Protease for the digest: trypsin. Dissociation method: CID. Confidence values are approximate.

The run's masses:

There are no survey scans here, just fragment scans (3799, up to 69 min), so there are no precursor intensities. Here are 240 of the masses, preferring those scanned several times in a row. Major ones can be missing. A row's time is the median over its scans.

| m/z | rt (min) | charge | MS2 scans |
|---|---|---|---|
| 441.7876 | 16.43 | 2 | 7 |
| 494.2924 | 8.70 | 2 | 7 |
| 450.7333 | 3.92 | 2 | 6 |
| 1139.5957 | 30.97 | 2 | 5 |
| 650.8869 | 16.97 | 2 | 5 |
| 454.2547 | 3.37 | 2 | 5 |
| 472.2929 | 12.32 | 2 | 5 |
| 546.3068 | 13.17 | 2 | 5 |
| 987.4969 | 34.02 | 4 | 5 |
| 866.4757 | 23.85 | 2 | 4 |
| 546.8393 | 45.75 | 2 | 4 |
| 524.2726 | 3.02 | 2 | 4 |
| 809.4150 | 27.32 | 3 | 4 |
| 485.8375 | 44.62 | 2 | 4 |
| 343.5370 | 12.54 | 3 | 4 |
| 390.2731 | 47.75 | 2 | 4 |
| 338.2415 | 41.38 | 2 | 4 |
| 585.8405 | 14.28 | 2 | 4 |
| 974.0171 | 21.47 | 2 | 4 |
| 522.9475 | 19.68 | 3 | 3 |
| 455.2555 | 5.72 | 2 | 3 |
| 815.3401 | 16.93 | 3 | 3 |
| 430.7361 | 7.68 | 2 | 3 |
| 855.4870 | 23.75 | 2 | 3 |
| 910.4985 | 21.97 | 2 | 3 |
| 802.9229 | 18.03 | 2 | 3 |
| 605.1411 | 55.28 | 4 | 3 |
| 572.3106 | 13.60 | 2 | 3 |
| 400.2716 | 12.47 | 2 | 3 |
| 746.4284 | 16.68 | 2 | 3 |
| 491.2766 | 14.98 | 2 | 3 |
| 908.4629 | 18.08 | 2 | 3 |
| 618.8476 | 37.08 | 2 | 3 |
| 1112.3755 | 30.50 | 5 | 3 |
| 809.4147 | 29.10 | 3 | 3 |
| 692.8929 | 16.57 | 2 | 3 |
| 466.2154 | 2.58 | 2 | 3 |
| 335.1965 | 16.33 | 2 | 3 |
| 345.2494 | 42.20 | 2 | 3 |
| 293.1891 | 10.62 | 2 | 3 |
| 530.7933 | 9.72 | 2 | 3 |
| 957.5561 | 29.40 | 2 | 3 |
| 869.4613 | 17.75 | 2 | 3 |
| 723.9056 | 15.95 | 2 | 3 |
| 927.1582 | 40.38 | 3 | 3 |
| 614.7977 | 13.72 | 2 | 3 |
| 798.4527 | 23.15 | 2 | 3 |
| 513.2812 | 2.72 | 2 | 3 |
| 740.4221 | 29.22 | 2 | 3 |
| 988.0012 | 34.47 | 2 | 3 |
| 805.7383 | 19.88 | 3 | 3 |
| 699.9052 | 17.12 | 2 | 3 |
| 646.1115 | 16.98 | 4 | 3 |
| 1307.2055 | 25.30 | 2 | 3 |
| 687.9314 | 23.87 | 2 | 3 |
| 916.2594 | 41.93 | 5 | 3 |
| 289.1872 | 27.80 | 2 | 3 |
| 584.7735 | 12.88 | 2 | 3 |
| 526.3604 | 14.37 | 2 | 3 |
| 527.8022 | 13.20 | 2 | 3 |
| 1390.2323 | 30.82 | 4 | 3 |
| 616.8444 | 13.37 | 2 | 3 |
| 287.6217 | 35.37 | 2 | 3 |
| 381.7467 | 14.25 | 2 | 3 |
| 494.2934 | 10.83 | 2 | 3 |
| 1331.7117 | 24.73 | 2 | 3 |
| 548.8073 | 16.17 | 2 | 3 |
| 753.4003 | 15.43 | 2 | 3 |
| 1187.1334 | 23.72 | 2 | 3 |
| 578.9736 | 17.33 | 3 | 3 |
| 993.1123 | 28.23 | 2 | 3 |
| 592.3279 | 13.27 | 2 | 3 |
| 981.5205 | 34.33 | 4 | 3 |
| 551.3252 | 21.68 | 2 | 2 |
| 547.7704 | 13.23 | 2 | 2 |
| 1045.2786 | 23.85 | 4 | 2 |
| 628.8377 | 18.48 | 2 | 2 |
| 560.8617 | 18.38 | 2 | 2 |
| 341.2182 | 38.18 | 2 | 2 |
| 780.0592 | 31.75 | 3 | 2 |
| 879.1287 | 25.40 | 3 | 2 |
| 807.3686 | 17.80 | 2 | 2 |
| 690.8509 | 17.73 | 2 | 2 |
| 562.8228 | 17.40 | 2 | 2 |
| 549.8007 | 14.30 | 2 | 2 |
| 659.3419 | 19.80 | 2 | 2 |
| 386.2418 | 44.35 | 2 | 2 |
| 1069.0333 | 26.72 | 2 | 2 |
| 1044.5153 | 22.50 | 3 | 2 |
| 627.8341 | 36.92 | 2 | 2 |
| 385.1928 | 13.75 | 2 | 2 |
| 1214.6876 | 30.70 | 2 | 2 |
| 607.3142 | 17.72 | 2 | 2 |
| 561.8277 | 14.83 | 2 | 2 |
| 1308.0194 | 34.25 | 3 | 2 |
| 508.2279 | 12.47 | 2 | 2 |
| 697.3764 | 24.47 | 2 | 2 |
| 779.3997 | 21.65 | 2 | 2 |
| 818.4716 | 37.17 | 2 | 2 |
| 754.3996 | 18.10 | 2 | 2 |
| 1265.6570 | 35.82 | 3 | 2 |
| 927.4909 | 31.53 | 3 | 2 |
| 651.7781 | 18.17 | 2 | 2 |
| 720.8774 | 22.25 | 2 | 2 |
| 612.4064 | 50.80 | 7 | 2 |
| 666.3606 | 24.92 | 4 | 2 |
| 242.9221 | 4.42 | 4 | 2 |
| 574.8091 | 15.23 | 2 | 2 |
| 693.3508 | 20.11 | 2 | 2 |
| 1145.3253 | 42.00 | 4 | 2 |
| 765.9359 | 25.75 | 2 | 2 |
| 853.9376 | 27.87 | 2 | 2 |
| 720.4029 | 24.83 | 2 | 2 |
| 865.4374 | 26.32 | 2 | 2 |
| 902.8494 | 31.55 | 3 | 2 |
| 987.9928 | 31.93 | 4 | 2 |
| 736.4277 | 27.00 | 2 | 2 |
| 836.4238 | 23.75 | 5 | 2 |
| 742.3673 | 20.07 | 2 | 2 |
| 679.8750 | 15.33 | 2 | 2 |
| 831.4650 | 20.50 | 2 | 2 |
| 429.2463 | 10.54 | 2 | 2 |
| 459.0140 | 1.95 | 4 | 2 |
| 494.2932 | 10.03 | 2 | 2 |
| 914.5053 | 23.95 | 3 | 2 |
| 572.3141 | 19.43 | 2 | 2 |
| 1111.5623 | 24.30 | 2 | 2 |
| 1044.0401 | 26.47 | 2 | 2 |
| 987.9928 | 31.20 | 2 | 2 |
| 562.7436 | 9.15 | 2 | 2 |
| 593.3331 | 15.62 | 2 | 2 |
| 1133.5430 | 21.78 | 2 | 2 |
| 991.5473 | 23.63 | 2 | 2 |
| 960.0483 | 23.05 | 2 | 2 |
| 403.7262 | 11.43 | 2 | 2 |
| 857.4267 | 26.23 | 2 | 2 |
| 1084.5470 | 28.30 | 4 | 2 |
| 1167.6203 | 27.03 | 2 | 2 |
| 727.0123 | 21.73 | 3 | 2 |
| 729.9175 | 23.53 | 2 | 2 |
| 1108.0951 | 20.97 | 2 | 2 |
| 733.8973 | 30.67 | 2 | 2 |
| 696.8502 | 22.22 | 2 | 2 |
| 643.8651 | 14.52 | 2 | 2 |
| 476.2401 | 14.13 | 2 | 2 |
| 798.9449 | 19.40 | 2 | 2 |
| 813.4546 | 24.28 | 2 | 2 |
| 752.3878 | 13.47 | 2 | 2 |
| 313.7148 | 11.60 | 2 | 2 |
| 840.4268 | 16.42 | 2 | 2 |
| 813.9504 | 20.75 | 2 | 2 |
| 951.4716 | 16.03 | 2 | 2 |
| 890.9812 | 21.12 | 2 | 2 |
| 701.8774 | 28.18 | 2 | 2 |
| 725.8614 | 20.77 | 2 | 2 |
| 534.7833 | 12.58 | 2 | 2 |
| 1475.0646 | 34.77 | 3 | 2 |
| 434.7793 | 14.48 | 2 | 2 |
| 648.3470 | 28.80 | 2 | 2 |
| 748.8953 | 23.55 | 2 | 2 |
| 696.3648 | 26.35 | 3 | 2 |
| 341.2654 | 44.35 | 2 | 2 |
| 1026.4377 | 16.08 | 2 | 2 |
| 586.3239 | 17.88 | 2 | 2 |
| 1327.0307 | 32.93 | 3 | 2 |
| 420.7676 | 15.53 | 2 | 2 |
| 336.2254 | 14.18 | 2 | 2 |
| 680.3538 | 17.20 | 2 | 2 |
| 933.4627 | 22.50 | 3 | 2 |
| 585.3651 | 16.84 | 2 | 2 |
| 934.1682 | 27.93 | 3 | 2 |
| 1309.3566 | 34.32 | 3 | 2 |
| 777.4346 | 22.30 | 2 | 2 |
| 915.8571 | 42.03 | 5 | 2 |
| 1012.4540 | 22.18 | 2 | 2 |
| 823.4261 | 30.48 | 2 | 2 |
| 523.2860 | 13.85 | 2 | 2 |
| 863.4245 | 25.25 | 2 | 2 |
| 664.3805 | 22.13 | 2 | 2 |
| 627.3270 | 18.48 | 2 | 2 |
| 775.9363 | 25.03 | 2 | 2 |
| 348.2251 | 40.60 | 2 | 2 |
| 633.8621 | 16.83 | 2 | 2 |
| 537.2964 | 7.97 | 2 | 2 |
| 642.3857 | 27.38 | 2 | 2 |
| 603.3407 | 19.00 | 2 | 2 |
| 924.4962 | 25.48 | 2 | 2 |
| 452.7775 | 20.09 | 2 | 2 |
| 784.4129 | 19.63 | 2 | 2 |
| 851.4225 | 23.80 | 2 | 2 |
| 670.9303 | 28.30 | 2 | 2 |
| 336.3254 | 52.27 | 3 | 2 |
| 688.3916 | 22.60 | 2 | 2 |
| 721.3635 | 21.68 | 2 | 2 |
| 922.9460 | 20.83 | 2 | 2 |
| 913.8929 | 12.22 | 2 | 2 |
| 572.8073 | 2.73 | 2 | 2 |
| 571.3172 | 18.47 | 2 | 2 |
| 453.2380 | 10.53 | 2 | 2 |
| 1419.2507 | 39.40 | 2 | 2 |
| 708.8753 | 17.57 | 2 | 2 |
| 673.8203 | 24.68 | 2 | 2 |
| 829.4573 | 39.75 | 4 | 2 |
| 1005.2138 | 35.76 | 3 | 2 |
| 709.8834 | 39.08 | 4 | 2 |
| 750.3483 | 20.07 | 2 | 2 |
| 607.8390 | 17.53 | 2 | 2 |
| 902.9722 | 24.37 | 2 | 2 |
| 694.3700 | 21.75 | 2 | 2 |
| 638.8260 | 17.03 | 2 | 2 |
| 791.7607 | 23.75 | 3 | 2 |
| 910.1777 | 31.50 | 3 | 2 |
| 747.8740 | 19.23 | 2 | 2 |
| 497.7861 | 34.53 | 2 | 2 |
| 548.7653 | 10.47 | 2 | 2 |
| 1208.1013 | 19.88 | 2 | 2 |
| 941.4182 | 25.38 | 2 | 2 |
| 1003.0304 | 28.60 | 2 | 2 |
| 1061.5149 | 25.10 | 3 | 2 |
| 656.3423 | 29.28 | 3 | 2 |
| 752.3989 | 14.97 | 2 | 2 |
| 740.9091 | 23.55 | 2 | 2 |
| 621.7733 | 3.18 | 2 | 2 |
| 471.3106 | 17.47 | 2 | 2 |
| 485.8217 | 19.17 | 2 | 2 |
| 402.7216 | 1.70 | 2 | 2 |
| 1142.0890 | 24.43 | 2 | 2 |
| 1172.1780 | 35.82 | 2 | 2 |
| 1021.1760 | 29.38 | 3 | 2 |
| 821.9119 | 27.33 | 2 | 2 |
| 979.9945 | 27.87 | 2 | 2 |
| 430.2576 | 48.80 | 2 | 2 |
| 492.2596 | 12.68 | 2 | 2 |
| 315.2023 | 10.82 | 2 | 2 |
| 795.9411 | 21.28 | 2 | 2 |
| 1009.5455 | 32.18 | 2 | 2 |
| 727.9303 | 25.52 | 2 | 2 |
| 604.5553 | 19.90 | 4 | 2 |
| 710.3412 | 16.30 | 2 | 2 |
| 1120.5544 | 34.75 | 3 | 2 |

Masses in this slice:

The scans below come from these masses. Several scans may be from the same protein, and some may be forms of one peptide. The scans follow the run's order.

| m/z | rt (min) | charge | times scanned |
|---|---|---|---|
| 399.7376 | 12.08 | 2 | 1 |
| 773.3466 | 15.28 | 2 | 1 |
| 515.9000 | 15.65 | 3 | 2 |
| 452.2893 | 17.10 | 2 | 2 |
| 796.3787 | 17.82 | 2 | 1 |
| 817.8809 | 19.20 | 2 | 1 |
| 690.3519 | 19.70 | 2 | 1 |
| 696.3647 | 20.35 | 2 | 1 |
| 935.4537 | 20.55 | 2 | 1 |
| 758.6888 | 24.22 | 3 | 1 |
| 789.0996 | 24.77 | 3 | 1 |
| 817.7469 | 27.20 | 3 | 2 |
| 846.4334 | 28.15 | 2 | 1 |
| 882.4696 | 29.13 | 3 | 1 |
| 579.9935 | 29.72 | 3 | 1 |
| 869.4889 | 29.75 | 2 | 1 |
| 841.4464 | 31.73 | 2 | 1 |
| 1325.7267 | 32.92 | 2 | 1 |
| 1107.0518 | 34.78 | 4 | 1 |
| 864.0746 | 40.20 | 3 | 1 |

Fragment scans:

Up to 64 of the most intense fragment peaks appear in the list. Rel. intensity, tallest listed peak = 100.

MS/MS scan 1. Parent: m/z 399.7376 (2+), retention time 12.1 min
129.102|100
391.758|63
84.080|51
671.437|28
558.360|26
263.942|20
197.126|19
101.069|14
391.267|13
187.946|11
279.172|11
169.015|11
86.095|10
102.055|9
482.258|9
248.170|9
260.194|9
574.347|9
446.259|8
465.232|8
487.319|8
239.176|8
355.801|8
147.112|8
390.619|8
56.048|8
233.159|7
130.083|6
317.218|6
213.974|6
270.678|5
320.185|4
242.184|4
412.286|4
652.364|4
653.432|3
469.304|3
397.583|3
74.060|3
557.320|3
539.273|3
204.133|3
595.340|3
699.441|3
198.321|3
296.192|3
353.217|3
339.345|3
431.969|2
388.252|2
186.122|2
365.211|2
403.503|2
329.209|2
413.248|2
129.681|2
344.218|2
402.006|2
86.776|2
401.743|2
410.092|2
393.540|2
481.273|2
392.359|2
Ranked matches: {"[-17.0265]-QIKELGK": 0.99}
Peak annotations: 129.102 [y1-H2O] | 84.080 [imm. K-NH3] | 197.126 [a2] | 101.069 [imm. Q] | 86.095 [imm. L/I] | 102.055 [imm. E] | 482.258 [b4] | 574.347 [y5] | 446.259 [y4] | 465.232 [b4-NH3] | 147.112 [y1] | 317.218 [y3] | 652.364 [b6] | 557.320 [y5-NH3] | 204.133 [y2] | 595.340 [b5] | 353.217 [b3] | 186.122 [y2-H2O] | 344.218 [y6(2+)]

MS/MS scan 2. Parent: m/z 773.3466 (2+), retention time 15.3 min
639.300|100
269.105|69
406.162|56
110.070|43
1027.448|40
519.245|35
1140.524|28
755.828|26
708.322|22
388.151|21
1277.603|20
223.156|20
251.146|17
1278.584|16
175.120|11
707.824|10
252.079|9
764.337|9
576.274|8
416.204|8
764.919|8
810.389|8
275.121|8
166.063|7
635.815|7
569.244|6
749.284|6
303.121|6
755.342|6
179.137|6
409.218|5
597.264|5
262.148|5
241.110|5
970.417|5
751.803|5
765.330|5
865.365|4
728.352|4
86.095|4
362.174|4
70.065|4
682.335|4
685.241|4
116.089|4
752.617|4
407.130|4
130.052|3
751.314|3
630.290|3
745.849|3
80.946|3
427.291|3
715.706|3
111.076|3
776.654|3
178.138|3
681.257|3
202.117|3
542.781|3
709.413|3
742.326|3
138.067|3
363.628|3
Ranked matches: {"MHHIGC[+57.0215]QLC[+57.0215]FSR": 0.99}
Peak annotations: 639.300 [y10(2+)] | 269.105 [b2] | 406.162 [b3] | 110.070 [imm. H] | 1027.448 [y8] | 519.245 [b4] | 1140.524 [y9] | 388.151 [b3-H2O] | 1277.603 [y10] | 175.120 [y1] | 707.824 [y11(2+)] | 764.337 [precursor-H2O(2+)] | 576.274 [b5] | 810.389 [y6] | 569.244 [y4] | 409.218 [y3] | 262.148 [y2] | 241.110 [a2] | 970.417 [y7] | 86.095 [imm. L/I] | 682.335 [y5] | 630.290 [y10-H2O(2+)]

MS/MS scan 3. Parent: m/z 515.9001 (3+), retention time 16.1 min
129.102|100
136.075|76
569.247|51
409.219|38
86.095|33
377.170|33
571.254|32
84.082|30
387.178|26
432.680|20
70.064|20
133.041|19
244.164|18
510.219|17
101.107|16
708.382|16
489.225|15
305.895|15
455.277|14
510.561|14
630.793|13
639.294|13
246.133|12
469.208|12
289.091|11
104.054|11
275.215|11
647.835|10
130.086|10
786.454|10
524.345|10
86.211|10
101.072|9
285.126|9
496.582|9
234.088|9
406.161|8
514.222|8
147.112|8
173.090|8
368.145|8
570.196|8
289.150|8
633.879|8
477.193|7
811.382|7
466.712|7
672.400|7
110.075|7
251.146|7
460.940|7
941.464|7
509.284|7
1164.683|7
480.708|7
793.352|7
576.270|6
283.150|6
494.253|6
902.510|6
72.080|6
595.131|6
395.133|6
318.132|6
The same neutral mass as scan 2, in a different charge state. Shared peaks include that scan's b3, b5, y3, y4 and y10(2+).
Ranked matches: {"MHHIGC[+57.0215]QLC[+57.0215]FSR": 0.99}
Peak annotations: 569.247 [y4] | 409.219 [y3] | 86.095 [imm. L/I] | 432.680 [b7(2+)] | 133.041 [imm. C(cam)] | 510.219 [precursor-NH3(3+)] | 489.225 [b8(2+)] | 630.793 [y10-NH3(2+)] | 639.294 [y10(2+)] | 104.054 [imm. M] | 285.126 [y4(2+)] | 406.161 [b3] | 514.222 [y8(2+)] | 477.193 [y7-NH3(2+)] | 480.708 [b8-NH3(2+)] | 793.352 [y6-NH3] | 576.270 [b5] | 395.133 [int(C[+57.0215]FS)]

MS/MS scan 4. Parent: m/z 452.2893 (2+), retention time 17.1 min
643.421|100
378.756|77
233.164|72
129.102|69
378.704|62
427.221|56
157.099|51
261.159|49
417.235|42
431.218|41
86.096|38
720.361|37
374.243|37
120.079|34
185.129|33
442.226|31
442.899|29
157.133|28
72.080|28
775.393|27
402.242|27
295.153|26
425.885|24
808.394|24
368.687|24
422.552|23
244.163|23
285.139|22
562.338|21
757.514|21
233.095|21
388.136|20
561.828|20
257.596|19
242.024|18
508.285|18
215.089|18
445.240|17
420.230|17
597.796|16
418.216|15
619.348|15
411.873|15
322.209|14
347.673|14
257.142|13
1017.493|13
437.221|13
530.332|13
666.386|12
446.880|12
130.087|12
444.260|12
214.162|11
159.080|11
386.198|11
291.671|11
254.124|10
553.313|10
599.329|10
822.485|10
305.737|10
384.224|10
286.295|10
Ranked matches: {"FLLINRK": 0.60, "other": 0.40}
Source protein: Solute carrier family 2, facilitated glucose transporter member 3 (SLC2A3, A0A9L0RYT5), if the peptide is right
Peak annotations: 643.421 [y5] | 378.756 [y6(2+)] | 233.164 [a2] | 129.102 [y1-H2O] | 261.159 [b2] | 86.096 [imm. L/I] | 374.243 [b3] | 120.079 [imm. F] | 530.332 [y4] | 130.087 [y1-NH3]

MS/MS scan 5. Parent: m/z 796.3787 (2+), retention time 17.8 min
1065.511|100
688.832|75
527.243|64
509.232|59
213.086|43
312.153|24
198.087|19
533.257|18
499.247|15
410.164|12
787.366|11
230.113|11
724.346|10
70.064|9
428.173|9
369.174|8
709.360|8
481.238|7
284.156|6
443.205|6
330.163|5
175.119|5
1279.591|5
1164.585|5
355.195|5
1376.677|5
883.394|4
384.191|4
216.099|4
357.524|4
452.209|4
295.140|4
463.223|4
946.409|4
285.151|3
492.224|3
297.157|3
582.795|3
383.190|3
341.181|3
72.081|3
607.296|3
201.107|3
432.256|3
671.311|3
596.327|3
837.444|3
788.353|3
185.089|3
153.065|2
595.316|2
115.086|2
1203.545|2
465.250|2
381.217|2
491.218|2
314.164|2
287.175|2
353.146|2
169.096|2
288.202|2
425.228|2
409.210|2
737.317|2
Ranked matches: {"GSAPDVPMQNYGSLR": 0.99}
Peak annotations: 1065.511 [y9] | 688.832 [y12(2+)] | 527.243 [b6] | 509.232 [b6-H2O] | 213.086 [int(PD)] | 312.153 [int(PDV)] | 198.087 [b3-H2O] | 533.257 [y9(2+)] | 499.247 [a6] | 410.164 [b5-H2O] | 787.366 [precursor-H2O(2+)] | 724.346 [y13(2+)] | 70.064 [imm. P] | 428.173 [b5] | 709.360 [y6] | 175.119 [y1] | 1279.591 [y11] | 1164.585 [y10] | 1376.677 [y12] | 883.394 [b9] | 216.099 [b3] | 295.140 [b4-H2O] | 582.795 [y10(2+)] | 383.190 [int(APDV)] | 72.081 [imm. V] | 432.256 [y4] | 595.316 [y5] | 169.096 [int(AP)] | 288.202 [y2] | 737.317 [b8-H2O]

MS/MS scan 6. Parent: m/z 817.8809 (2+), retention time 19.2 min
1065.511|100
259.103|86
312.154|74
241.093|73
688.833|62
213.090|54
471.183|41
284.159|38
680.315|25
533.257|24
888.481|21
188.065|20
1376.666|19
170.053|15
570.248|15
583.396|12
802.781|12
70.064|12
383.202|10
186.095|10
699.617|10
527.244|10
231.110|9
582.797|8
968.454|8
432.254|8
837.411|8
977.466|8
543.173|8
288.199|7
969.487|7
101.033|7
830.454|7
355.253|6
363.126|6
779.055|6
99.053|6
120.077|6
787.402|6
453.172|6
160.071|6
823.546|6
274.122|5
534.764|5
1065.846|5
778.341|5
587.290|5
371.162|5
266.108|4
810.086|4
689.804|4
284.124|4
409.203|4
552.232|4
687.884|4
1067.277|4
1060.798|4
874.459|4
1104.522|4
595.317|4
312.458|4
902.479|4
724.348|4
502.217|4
Relative to scan 5, this peptide measures about 43.00 Da heavier. The peaks in common include scan 5's y4, y5, y9, y9(2+), y10(2+), y12, y12(2+) and y13(2+). Moved by the same mass: that scan's b3 to 259.103, b5 to 471.183, b6 to 570.248.
Ranked matches: {"[+43.0058]-GSAPDVPMQNYGSLR": 0.80, "other": 0.20}
Peak annotations: 1065.511 [y9] | 259.103 [b3] | 312.154 [int(PDV)] | 241.093 [b3-H2O] | 688.833 [y12(2+)] | 471.183 [b5] | 680.315 [y12-NH3(2+)] | 533.257 [y9(2+)] | 188.065 [b2] | 1376.666 [y12] | 170.053 [b2-H2O] | 570.248 [b6] | 70.064 [imm. P] | 231.110 [a3] | 582.797 [y10(2+)] | 968.454 [y8] | 432.254 [y4] | 837.411 [y7] | 288.199 [y2] | 101.033 [b1] | 453.172 [b5-H2O] | 160.071 [a2] | 284.124 [int(APD)] | 409.203 [int(PDVP)] | 552.232 [b6-H2O] | 595.317 [y5] | 724.348 [y13(2+)]

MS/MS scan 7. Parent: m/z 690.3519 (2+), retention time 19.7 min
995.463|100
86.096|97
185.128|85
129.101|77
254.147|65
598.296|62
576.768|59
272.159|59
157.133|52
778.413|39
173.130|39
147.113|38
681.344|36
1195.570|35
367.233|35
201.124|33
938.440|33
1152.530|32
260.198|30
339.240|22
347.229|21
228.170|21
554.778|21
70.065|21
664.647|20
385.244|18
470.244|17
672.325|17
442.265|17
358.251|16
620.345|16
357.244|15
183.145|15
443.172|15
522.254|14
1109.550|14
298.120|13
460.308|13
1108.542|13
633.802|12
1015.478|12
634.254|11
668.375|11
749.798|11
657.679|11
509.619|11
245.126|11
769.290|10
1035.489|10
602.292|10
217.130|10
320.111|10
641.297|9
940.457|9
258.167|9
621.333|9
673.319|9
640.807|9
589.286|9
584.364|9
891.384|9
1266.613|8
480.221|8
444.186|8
Ranked matches: {"LASLGC[+57.0215]SAC[+57.0215]LSLK": 0.99}
Peak annotations: 995.463 [y9] | 86.096 [imm. L/I] | 185.128 [b2] | 129.101 [y1-H2O] | 254.147 [b3-H2O] | 598.296 [y11(2+)] | 272.159 [b3] | 157.133 [a2] | 778.413 [y7] | 173.130 [int(SL-CO)] | 147.113 [y1] | 681.344 [precursor-H2O(2+)] | 1195.570 [y11] | 367.233 [b4-H2O] | 201.124 [int(SL)] | 938.440 [y8] | 260.198 [y2] | 347.229 [y3] | 554.778 [y10(2+)] | 385.244 [b4] | 442.265 [b5] | 620.345 [y5] | 1109.550 [y10 iso1] | 460.308 [y4] | 1108.542 [y10] | 633.802 [y12(2+)] | 1015.478 [b10-H2O] | 602.292 [b6] | 589.286 [y11-H2O(2+)] | 1266.613 [y12]

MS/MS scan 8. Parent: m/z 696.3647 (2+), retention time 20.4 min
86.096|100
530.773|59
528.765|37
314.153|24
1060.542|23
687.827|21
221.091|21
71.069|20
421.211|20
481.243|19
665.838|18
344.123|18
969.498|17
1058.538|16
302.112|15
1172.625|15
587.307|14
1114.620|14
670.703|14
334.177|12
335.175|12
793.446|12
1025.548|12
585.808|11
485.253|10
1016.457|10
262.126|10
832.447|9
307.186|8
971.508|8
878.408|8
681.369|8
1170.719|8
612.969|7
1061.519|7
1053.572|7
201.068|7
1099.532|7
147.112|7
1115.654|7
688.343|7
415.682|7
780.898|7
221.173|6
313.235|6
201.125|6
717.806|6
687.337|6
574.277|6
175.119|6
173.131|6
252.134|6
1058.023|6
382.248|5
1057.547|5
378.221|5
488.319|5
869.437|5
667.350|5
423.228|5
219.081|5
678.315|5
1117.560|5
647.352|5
Ranked matches: not identified

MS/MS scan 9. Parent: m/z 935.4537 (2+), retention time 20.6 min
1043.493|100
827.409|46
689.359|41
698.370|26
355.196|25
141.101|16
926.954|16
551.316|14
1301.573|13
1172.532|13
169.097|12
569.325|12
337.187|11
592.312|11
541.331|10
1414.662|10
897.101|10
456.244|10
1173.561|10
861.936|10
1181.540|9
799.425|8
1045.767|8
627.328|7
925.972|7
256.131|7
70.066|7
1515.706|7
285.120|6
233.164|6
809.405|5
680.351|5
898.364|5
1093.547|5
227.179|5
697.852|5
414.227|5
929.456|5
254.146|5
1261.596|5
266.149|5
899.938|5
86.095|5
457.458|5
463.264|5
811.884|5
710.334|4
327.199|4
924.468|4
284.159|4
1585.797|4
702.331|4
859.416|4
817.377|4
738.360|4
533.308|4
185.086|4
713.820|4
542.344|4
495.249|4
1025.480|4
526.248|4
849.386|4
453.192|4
Ranked matches: unidentified

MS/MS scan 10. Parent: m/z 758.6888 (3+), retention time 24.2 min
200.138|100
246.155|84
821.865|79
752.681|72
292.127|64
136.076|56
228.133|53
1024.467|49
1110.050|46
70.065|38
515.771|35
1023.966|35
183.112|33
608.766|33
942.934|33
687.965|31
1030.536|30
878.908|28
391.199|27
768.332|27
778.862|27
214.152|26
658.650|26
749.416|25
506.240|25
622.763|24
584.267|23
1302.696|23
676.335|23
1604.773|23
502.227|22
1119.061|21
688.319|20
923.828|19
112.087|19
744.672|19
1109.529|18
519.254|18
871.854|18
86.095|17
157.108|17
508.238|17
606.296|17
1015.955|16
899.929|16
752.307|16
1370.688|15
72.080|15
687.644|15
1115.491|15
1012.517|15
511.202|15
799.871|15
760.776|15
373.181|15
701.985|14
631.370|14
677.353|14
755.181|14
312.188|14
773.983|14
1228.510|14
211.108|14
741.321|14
Ranked matches: {"QVYQISPFNEPTGVAVMEAR with a calcium ion in place of two protons (+37.947 Da) (unlocalised)": 0.40, "other": 0.60}
Peak annotations: 200.138 [a2] | 246.155 [y2] | 821.865 [y15(2+)] | 752.681 [precursor-H2O(3+)] | 292.127 [int(YQ)] | 136.076 [imm. Y] | 228.133 [b2] | 1024.467 [y18(2+) iso1] | 70.065 [imm. P] | 515.771 [y10(2+)] | 1023.966 [y18(2+)] | 1030.536 [y10] | 391.199 [b3] | 506.240 [y4] | 676.335 [y6] | 502.227 [b4-NH3] | 112.087 [imm. R-NH3] | 519.254 [b4] | 86.095 [imm. L/I] | 157.108 [y1-H2O] | 72.080 [imm. V] | 1012.517 [y10-H2O] | 373.181 [b3-H2O] | 211.108 [b2-NH3]

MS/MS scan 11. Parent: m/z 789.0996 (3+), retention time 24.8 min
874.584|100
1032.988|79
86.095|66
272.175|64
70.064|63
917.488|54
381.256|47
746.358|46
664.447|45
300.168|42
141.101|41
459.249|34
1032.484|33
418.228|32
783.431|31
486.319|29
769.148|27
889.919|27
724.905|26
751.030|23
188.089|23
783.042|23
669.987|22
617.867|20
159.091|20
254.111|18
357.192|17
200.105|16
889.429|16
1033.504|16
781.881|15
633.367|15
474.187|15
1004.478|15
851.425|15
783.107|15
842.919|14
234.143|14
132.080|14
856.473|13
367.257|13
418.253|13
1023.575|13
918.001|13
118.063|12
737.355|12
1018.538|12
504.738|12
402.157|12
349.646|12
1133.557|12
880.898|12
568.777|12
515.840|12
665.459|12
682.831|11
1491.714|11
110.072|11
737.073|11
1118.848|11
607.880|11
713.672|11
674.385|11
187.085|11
Ranked matches: {"AIRLPLPLPSSSDTPTSTLPSSK": 0.90}
Peak annotations: 874.584 [b8] | 86.095 [imm. L/I] | 70.064 [imm. P] | 917.488 [y9] | 381.256 [b7(2+)] | 746.358 [y15(2+)] | 664.447 [b6] | 459.249 [y9(2+)] | 418.228 [y4] | 783.431 [precursor-NH3(3+)] | 486.319 [b9(2+)] | 724.905 [b14(2+)] | 851.425 [y17(2+)] | 783.107 [precursor-H2O(3+)] | 842.919 [y17-NH3(2+)] | 234.143 [y2] | 918.001 [b18(2+)] | 737.355 [y15-H2O(2+)] | 1018.538 [y10] | 1133.557 [y11] | 1491.714 [y15] | 674.385 [b13(2+)]

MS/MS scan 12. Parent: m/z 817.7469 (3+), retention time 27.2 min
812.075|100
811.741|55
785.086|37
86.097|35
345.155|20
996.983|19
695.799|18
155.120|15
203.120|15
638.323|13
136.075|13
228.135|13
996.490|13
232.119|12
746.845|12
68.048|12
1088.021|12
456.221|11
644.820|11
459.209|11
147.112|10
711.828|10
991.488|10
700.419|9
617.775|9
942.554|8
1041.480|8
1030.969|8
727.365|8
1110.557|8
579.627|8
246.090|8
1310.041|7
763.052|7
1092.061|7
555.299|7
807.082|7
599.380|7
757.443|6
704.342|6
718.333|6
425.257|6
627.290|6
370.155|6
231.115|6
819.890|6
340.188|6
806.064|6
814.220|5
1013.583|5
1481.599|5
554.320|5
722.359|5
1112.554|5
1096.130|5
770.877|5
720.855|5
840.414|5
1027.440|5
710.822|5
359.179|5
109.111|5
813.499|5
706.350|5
Ranked matches: no peptide assigned

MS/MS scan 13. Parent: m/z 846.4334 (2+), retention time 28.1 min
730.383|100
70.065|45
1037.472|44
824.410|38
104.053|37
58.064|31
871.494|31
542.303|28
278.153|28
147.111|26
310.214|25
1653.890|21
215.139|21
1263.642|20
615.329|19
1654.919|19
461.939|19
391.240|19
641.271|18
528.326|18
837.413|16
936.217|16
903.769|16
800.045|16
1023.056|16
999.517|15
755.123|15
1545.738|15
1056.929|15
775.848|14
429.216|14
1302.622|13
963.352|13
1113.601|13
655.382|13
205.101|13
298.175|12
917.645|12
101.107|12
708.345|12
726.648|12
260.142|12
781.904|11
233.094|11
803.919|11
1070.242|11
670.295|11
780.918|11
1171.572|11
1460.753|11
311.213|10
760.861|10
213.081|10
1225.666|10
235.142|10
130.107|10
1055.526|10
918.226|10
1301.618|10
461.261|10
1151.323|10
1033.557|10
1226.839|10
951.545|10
Ranked matches: {"MTPVLLPEAVPDIMK, carrying a potassium ion in place of a proton (+37.956 Da) at an undetermined site": 0.90}
Peak annotations: 730.383 [y13(2+)] | 70.065 [imm. P] | 1037.472 [y9] | 104.053 [imm. M] | 542.303 [b5] | 278.153 [y2] | 147.111 [y1] | 310.214 [int(PVL)] | 1263.642 [y11] | 391.240 [y3] | 641.271 [y5] | 837.413 [precursor-H2O(2+)] | 1545.738 [b14] | 429.216 [b4] | 1302.622 [b12 iso1] | 655.382 [b6] | 205.101 [a2] | 298.175 [int(TPV)] | 101.107 [imm. K] | 260.142 [y2-H2O] | 233.094 [b2] | 780.918 [y14(2+)] | 1301.618 [b12] | 1033.557 [b10-H2O]

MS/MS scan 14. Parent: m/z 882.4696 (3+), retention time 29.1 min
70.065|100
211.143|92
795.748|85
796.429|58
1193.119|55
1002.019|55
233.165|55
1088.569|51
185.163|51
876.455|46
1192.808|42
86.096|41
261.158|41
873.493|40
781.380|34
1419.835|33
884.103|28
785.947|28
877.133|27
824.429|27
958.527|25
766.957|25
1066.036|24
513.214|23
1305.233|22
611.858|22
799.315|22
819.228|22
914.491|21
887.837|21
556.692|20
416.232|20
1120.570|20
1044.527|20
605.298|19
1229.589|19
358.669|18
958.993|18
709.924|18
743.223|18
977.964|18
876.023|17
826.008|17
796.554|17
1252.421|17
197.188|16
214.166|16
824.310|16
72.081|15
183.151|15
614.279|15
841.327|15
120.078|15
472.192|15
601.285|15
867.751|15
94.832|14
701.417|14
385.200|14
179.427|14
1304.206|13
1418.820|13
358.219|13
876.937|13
Ranked matches: {"FLPISSSSAADIPVHIQIDAITALK, carrying a potassium ion in place of a proton (+37.956 Da) at an undetermined site": 0.30, "other": 0.70}
Peak annotations: 70.065 [imm. P] | 795.748 [y23(3+)] | 1193.119 [y23(2+)] | 233.165 [a2] | 876.455 [precursor-H2O(3+)] | 86.096 [imm. L/I] | 261.158 [b2] | 611.858 [y11(2+)] | 1044.527 [y20(2+)] | 709.924 [y13(2+)] | 72.081 [imm. V] | 120.078 [imm. F] | 701.417 [y13-NH3(2+)] | 1418.820 [y13] | 358.219 [b3]

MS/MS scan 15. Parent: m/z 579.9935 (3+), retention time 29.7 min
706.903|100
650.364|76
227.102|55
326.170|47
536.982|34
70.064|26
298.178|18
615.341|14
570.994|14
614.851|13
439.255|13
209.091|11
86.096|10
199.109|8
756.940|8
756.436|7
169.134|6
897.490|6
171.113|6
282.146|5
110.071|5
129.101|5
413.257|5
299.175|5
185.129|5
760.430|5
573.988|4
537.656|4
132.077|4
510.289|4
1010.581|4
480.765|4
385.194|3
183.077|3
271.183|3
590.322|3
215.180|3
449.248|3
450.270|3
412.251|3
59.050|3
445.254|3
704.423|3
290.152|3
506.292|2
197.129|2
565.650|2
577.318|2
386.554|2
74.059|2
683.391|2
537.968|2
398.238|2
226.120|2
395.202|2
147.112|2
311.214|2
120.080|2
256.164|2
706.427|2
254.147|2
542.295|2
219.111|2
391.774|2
Ranked matches: {"[+27.9949]-TPVLAAFLHGISNNKK": 0.90}
Peak annotations: 706.903 [y13(2+)] | 650.364 [y12(2+)] | 227.102 [b2] | 326.170 [b3] | 536.982 [y15(3+)] | 70.064 [imm. P] | 298.178 [a3] | 614.851 [y11(2+)] | 439.255 [b4] | 209.091 [b2-H2O] | 86.096 [imm. L/I] | 199.109 [a2] | 756.940 [y14(2+) iso1] | 756.436 [y14(2+)] | 169.134 [int(PV-CO)] | 897.490 [y8] | 171.113 [int(GI)] | 110.071 [imm. H] | 129.101 [y1-H2O] | 185.129 [int(LA)] | 760.430 [y7] | 573.988 [precursor-H2O(3+)] | 510.289 [b5] | 1010.581 [y9] | 480.765 [b9-H2O(2+)] | 590.322 [y5] | 449.248 [y8(2+)] | 290.152 [int(AAF)] | 197.129 [int(PV)] | 74.059 [y1(2+)] | 395.202 [int(HGIS)] | 147.112 [y1] | 120.080 [imm. F] | 256.164 [int(LAA)] | 219.111 [int(AF)]

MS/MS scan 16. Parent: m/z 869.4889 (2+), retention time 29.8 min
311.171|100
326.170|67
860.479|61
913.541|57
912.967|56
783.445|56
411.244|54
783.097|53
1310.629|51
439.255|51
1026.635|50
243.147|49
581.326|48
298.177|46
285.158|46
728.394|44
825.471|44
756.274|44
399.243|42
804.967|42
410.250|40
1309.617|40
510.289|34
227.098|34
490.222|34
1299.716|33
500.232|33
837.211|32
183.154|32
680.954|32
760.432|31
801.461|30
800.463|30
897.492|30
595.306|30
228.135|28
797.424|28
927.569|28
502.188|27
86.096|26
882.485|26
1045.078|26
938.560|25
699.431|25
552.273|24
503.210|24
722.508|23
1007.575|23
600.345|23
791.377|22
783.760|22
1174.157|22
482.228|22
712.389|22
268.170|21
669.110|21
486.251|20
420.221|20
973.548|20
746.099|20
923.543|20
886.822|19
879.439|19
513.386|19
Same neutral mass as scan 15, in a different charge state and at about the same time. The peaks in common include that scan's b3, b4, b5, y7 and y8.
Ranked matches: {"[+27.9949]-TPVLAAFLHGISNNKK": 0.90}
Peak annotations: 326.170 [b3] | 860.479 [precursor-H2O(2+)] | 439.255 [b4] | 581.326 [b6] | 298.177 [a3] | 728.394 [b7] | 804.967 [y15(2+)] | 510.289 [b5] | 1299.716 [y12] | 760.432 [y7] | 897.492 [y8] | 86.096 [imm. L/I]

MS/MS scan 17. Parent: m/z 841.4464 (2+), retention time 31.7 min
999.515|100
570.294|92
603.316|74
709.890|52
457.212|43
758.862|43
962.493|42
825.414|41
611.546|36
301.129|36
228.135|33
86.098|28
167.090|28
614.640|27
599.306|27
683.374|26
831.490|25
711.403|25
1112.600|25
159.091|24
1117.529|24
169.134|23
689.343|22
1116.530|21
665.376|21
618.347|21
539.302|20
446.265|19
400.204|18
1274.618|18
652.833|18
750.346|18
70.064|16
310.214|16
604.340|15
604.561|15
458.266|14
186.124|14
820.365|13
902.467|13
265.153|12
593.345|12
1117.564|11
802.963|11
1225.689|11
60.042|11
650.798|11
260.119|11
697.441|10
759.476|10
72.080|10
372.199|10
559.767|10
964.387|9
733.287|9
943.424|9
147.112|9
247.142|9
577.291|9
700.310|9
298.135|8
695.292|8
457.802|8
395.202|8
Ranked matches: {"[+27.9949]-MTPVLLPEAVPDIMK": 0.85, "other": 0.15}
Peak annotations: 999.515 [y9] | 570.294 [b5] | 603.316 [y5] | 457.212 [b4] | 962.493 [b9-H2O] | 86.098 [imm. L/I] | 683.374 [b6] | 711.403 [y13(2+)] | 1112.600 [y10] | 665.376 [b6-H2O] | 70.064 [imm. P] | 310.214 [int(PVL)] | 604.340 [y11-H2O(2+)] | 902.467 [y8] | 1225.689 [y11] | 72.080 [imm. V] | 147.112 [y1]

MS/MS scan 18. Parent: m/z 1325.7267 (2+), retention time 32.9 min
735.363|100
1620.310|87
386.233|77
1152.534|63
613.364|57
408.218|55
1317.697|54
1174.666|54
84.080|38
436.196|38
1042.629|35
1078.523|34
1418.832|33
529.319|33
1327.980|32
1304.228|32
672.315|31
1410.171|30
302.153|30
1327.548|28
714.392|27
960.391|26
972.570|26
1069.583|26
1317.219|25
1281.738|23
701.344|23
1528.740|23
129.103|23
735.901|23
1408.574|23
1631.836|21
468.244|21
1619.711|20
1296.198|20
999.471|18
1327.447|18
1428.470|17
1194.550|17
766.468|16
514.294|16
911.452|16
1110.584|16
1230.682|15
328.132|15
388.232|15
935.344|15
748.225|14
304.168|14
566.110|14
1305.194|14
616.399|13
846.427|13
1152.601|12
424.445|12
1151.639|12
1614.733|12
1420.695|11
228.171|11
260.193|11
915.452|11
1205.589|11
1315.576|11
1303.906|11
Ranked matches: {"[+43.0058]-FLPISSSSAADIPVHIQIDAITALK": 0.40, "other": 0.60}
Peak annotations: 84.080 [imm. K-NH3] | 1418.832 [y13] | 714.392 [y7-NH3] | 972.570 [y9] | 1317.219 [precursor-NH3(2+)] | 129.103 [y1-H2O] | 766.468 [y14(2+)] | 514.294 [b4] | 1230.682 [y24(2+)] | 304.168 [b2] | 616.399 [y6] | 260.193 [y2] | 915.452 [b9-H2O]

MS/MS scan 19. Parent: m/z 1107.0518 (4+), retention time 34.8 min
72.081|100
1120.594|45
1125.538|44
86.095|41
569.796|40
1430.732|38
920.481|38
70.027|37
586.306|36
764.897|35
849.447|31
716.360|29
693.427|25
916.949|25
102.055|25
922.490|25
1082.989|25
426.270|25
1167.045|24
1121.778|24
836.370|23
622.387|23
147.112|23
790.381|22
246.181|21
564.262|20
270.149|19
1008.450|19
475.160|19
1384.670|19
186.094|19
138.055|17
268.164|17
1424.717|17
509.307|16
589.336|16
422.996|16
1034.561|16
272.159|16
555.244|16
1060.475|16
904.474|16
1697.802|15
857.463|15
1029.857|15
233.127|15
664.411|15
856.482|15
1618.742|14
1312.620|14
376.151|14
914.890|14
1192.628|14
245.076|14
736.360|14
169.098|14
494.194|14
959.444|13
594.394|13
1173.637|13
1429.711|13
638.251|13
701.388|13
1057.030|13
Ranked matches: {"GPLAGILAYTEDEVVSTDFLGDPHSSIFDANASIALNDNFVK picked at isotope +2": 0.90}
Peak annotations: 72.081 [imm. V] | 1120.594 [y10] | 86.095 [imm. L/I] | 920.481 [y8] | 849.447 [y7] | 693.427 [b8] | 102.055 [imm. E] | 622.387 [b7] | 147.112 [y1] | 246.181 [y2] | 268.164 [b3] | 509.307 [b6] | 272.159 [int(ASI)] | 856.482 [b9] | 736.360 [y6] | 594.394 [a7] | 1429.711 [b14]

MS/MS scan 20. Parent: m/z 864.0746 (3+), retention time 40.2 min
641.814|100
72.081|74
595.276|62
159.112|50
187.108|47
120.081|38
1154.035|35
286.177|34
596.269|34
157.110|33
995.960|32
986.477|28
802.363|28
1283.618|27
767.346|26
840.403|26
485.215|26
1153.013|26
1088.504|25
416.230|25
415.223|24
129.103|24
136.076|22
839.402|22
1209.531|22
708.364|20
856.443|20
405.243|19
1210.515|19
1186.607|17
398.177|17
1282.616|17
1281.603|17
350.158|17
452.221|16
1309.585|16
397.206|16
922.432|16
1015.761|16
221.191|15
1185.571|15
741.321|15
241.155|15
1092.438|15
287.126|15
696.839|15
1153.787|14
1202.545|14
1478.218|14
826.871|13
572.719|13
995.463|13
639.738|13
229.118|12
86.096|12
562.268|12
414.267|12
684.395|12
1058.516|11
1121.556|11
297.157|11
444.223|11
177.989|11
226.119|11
Ranked matches: {"SVVEWFYEFVPGAAFMLGFSER plus a sodium ion in place of a proton (+21.982 Da), site not determined": 0.90}
Peak annotations: 641.814 [y12(2+)] | 72.081 [imm. V] | 595.276 [y5] | 159.112 [a2] | 187.108 [b2] | 120.081 [imm. F] | 286.177 [b3] | 157.110 [y1-H2O] | 986.477 [y8] | 1283.618 [y12 iso1] | 840.403 [y15(2+)] | 1153.013 [y19(2+)] | 1088.504 [y18(2+)] | 415.223 [b4] | 136.076 [imm. Y] | 839.402 [y7] | 1209.531 [b9] | 708.364 [y6] | 1282.616 [y12] | 397.206 [b4-H2O] | 1185.571 [y11] | 1202.545 [y20(2+)] | 995.463 [y17(2+)] | 229.118 [int(VE)] | 86.096 [imm. L/I] | 562.268 [int(VEWF)] | 297.157 [int(PGAA)] | 444.223 [int(PGAAF)] | 226.119 [int(PGA)]

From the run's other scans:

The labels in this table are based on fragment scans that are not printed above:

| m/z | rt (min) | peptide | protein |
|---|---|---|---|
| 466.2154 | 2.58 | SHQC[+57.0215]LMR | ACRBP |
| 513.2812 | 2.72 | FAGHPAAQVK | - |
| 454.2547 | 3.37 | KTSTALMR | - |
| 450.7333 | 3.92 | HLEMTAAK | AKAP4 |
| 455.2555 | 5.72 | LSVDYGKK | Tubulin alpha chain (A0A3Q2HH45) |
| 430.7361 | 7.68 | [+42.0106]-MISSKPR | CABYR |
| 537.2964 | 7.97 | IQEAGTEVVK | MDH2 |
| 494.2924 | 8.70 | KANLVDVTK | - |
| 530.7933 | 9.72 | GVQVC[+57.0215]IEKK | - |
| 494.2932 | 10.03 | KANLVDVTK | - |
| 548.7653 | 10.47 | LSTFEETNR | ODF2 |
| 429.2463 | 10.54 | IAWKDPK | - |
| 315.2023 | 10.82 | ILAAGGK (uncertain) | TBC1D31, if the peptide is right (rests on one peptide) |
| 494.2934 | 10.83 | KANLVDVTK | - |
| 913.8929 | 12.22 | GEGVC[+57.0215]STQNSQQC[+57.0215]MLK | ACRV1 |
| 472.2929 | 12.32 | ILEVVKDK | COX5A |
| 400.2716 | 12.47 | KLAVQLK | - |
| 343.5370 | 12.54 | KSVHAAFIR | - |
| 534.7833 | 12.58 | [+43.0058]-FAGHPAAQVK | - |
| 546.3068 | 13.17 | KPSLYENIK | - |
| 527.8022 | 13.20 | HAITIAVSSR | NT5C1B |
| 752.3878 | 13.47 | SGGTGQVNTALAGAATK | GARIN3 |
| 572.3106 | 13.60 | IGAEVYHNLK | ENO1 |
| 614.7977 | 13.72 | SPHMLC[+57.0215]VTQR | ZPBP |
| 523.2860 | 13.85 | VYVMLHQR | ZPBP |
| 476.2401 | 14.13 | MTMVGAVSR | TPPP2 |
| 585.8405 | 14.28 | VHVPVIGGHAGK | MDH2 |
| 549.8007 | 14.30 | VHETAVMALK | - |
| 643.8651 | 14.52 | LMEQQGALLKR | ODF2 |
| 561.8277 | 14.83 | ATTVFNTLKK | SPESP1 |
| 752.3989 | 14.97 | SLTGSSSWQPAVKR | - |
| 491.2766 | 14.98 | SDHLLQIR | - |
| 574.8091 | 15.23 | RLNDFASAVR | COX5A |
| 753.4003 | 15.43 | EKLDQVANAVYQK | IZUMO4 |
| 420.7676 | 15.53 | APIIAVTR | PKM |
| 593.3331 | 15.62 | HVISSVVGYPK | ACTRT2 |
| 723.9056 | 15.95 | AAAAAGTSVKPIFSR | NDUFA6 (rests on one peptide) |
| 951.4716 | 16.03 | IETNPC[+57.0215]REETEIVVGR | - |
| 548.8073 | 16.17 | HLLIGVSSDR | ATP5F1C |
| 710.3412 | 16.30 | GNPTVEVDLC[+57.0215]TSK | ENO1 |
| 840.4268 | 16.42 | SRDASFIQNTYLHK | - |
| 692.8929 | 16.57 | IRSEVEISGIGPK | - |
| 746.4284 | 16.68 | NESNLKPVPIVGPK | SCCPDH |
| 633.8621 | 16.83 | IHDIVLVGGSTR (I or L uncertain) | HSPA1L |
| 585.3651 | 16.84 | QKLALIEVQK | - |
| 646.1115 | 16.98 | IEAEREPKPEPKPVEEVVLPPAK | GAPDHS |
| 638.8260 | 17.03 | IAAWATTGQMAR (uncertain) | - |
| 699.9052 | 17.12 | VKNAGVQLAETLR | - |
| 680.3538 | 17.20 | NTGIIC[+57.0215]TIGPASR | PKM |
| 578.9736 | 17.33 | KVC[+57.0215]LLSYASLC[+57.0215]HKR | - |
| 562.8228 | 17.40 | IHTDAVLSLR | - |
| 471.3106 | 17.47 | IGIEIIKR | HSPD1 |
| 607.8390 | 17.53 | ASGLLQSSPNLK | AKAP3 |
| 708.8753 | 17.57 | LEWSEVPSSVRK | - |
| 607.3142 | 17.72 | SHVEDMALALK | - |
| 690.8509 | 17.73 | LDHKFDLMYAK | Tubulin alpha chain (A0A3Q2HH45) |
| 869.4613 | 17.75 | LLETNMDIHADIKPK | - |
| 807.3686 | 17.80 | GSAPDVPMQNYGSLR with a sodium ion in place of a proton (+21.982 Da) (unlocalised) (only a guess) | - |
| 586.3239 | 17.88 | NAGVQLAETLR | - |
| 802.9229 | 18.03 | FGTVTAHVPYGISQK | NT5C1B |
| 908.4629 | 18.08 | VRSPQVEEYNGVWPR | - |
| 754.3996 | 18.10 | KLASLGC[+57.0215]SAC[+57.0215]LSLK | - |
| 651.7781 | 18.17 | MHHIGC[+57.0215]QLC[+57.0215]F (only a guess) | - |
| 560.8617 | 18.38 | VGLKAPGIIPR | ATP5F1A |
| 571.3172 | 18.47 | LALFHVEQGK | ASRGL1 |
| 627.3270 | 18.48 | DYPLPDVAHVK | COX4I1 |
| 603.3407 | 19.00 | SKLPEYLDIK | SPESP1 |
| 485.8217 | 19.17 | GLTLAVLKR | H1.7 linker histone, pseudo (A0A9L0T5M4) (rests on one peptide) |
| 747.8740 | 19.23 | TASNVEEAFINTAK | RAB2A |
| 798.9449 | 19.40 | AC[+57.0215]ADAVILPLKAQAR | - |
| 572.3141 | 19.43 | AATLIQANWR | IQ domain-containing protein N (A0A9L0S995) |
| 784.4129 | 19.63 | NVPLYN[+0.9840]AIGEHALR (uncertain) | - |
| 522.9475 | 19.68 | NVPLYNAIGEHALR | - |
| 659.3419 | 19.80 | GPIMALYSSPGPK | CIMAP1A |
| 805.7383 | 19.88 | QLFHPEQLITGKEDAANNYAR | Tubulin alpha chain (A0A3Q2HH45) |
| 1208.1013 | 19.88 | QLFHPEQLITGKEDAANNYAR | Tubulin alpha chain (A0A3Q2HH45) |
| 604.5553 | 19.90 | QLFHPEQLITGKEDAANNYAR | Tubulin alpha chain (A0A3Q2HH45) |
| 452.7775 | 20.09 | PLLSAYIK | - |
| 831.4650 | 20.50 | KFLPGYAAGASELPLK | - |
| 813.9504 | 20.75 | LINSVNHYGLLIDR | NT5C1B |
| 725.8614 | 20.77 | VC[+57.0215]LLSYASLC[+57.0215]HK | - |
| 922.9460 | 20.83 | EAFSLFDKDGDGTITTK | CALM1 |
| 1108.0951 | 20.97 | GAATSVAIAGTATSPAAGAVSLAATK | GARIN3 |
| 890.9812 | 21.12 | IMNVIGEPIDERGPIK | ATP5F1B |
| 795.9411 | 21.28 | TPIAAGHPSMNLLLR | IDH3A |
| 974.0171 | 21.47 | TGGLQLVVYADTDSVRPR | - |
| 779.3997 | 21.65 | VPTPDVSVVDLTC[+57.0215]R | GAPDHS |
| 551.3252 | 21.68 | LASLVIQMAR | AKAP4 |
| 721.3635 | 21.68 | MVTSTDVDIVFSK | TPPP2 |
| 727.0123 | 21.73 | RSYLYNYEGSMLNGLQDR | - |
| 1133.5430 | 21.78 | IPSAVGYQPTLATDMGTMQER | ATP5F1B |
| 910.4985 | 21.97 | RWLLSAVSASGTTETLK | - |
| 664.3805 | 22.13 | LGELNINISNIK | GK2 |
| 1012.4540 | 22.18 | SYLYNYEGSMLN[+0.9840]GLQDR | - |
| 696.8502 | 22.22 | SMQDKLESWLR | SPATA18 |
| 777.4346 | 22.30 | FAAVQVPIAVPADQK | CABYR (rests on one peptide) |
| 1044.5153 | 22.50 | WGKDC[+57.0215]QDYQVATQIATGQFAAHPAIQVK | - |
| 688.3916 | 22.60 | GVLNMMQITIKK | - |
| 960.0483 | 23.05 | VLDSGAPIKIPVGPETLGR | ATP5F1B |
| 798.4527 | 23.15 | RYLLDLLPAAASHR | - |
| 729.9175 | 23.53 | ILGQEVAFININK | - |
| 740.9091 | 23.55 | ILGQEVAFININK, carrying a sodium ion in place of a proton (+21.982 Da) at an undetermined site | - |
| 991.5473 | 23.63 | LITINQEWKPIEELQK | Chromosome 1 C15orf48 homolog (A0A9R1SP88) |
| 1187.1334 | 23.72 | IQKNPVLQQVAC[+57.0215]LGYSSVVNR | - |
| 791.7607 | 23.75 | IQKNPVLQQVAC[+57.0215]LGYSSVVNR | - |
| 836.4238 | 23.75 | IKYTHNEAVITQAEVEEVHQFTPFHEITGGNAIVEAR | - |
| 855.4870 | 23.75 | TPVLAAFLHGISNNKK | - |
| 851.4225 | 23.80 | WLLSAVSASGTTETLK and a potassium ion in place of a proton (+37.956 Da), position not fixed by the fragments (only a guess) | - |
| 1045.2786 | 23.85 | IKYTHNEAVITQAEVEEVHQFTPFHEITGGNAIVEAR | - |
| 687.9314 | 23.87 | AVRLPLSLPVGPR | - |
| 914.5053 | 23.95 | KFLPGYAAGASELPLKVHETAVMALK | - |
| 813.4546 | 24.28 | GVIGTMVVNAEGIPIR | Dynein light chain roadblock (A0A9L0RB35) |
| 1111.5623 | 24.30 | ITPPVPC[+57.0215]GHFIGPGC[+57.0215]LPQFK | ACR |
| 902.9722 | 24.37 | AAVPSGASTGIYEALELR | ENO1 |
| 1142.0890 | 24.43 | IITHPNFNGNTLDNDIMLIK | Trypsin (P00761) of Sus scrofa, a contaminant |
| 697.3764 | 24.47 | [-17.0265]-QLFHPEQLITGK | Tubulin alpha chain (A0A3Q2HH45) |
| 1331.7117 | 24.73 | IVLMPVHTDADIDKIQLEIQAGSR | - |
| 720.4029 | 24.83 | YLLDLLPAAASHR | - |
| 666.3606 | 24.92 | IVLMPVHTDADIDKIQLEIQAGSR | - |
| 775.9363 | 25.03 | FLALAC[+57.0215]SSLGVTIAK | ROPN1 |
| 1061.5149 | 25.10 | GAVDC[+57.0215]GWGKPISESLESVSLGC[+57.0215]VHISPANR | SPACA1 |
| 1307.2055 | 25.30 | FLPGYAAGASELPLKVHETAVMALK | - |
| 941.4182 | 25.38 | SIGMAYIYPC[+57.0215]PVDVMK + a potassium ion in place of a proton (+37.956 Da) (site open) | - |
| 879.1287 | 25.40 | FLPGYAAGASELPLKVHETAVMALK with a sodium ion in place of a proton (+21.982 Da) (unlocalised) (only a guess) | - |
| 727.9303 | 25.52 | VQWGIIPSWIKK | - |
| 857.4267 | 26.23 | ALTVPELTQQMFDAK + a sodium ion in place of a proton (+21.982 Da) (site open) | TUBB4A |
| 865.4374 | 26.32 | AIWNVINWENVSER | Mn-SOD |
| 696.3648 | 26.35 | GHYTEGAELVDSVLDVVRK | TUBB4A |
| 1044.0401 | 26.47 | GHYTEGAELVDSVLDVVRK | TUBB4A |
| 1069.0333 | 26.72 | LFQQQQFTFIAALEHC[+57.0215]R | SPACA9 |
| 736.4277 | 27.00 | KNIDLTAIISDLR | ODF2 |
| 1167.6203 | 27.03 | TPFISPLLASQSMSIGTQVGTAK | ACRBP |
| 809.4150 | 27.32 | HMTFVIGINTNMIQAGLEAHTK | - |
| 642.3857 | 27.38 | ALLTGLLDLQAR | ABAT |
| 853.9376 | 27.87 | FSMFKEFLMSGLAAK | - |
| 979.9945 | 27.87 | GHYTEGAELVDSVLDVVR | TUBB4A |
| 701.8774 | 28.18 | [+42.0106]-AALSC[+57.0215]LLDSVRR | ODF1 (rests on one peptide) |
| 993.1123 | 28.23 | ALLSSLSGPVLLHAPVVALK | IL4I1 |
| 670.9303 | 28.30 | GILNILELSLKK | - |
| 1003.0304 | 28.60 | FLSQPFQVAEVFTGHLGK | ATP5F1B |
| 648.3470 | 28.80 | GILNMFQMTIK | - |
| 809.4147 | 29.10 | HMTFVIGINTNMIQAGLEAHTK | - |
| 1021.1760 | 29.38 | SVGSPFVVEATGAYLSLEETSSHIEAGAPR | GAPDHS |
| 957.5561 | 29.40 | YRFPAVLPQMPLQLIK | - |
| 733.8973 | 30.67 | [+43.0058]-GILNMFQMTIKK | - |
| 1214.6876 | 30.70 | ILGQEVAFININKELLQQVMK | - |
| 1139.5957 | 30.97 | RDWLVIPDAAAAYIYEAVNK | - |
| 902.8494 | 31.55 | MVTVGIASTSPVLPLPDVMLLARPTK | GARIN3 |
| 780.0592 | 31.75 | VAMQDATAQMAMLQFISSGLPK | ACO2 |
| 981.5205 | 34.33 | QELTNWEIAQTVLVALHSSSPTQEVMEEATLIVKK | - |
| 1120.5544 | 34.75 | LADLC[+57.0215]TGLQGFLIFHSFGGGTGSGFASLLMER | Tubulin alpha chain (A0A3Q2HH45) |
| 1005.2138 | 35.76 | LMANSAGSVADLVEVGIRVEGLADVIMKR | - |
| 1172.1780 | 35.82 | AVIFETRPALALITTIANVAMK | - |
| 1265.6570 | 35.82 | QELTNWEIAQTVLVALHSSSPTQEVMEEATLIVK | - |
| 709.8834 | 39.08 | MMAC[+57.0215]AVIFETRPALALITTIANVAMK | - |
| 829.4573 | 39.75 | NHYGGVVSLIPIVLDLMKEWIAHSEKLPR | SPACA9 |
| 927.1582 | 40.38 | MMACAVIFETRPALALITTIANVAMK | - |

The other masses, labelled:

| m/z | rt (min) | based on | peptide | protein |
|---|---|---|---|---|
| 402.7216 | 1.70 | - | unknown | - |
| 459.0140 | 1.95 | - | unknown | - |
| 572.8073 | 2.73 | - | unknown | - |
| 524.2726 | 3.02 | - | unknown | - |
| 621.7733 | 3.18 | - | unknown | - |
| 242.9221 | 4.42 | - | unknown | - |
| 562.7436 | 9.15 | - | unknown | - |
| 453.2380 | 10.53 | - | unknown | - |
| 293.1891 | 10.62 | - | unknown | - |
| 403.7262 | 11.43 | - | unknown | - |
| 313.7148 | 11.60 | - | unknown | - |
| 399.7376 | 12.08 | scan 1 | [-17.0265]-QIKELGK | - |
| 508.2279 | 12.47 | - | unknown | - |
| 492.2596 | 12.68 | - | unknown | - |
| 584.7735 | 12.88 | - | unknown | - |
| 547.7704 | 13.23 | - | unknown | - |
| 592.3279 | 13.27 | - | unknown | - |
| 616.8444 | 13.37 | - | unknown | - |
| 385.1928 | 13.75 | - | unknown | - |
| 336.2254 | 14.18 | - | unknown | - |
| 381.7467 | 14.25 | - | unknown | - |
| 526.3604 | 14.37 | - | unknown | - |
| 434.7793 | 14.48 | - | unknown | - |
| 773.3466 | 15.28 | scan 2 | MHHIGC[+57.0215]QLC[+57.0215]FSR | - |
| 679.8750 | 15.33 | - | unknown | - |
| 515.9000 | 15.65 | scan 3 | MHHIGC[+57.0215]QLC[+57.0215]FSR | - |
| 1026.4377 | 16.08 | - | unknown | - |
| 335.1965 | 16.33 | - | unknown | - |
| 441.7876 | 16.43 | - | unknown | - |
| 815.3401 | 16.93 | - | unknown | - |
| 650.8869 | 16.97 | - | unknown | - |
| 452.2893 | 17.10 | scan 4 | FLLINRK (uncertain) | SLC2A3, if the peptide is right |
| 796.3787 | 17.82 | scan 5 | GSAPDVPMQNYGSLR | - |
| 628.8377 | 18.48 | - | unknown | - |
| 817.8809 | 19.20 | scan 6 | [+43.0058]-GSAPDVPMQNYGSLR (uncertain) | - |
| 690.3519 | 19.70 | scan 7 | LASLGC[+57.0215]SAC[+57.0215]LSLK | - |
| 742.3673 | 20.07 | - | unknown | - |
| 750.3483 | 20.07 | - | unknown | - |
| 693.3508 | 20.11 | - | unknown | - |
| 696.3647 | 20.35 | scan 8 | unknown | - |
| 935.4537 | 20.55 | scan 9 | unknown | - |
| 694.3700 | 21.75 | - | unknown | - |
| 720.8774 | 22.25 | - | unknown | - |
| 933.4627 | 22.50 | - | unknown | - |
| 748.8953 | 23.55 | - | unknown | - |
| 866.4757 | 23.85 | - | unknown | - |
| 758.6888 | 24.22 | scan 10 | QVYQISPFNEPTGVAVMEAR, carrying a calcium ion in place of two protons (+37.947 Da) at an undetermined site (only a guess) | - |
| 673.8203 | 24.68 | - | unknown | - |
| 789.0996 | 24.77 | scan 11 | AIRLPLPLPSSSDTPTSTLPSSK | - |
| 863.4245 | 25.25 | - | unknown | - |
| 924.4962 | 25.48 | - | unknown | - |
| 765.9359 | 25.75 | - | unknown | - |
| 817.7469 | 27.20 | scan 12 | unknown | - |
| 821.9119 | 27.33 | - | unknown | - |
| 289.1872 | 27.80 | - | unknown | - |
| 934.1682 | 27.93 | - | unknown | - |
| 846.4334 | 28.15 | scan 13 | MTPVLLPEAVPDIMK, carrying a potassium ion in place of a proton (+37.956 Da) at an undetermined site | - |
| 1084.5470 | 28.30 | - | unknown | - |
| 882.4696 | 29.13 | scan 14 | FLPISSSSAADIPVHIQIDAITALK + a potassium ion in place of a proton (+37.956 Da) (site open) (only a guess) | - |
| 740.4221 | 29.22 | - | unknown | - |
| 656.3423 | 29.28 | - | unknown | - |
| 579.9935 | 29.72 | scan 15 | [+27.9949]-TPVLAAFLHGISNNKK | - |
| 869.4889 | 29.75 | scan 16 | [+27.9949]-TPVLAAFLHGISNNKK | - |
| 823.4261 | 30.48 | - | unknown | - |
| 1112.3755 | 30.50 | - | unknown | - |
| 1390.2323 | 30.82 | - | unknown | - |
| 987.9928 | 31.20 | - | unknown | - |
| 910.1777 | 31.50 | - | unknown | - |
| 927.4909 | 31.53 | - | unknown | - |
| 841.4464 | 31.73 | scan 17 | [+27.9949]-MTPVLLPEAVPDIMK | - |
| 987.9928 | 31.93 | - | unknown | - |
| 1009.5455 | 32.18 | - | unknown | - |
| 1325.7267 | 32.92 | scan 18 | [+43.0058]-FLPISSSSAADIPVHIQIDAITALK (only a guess) | - |
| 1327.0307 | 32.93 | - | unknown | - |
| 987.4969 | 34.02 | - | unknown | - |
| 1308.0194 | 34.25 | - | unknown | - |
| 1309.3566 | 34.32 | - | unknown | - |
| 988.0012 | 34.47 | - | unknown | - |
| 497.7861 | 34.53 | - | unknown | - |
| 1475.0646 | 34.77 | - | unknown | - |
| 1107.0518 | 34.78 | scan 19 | GPLAGILAYTEDEVVSTDFLGDPHSSIFDANASIALNDNFVK picked at isotope +2 | - |
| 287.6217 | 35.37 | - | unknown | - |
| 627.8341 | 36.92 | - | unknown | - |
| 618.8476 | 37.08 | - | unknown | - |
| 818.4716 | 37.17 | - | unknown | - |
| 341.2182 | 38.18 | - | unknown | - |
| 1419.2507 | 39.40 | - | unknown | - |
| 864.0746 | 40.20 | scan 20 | SVVEWFYEFVPGAAFMLGFSER, carrying a sodium ion in place of a proton (+21.982 Da) at an undetermined site | - |
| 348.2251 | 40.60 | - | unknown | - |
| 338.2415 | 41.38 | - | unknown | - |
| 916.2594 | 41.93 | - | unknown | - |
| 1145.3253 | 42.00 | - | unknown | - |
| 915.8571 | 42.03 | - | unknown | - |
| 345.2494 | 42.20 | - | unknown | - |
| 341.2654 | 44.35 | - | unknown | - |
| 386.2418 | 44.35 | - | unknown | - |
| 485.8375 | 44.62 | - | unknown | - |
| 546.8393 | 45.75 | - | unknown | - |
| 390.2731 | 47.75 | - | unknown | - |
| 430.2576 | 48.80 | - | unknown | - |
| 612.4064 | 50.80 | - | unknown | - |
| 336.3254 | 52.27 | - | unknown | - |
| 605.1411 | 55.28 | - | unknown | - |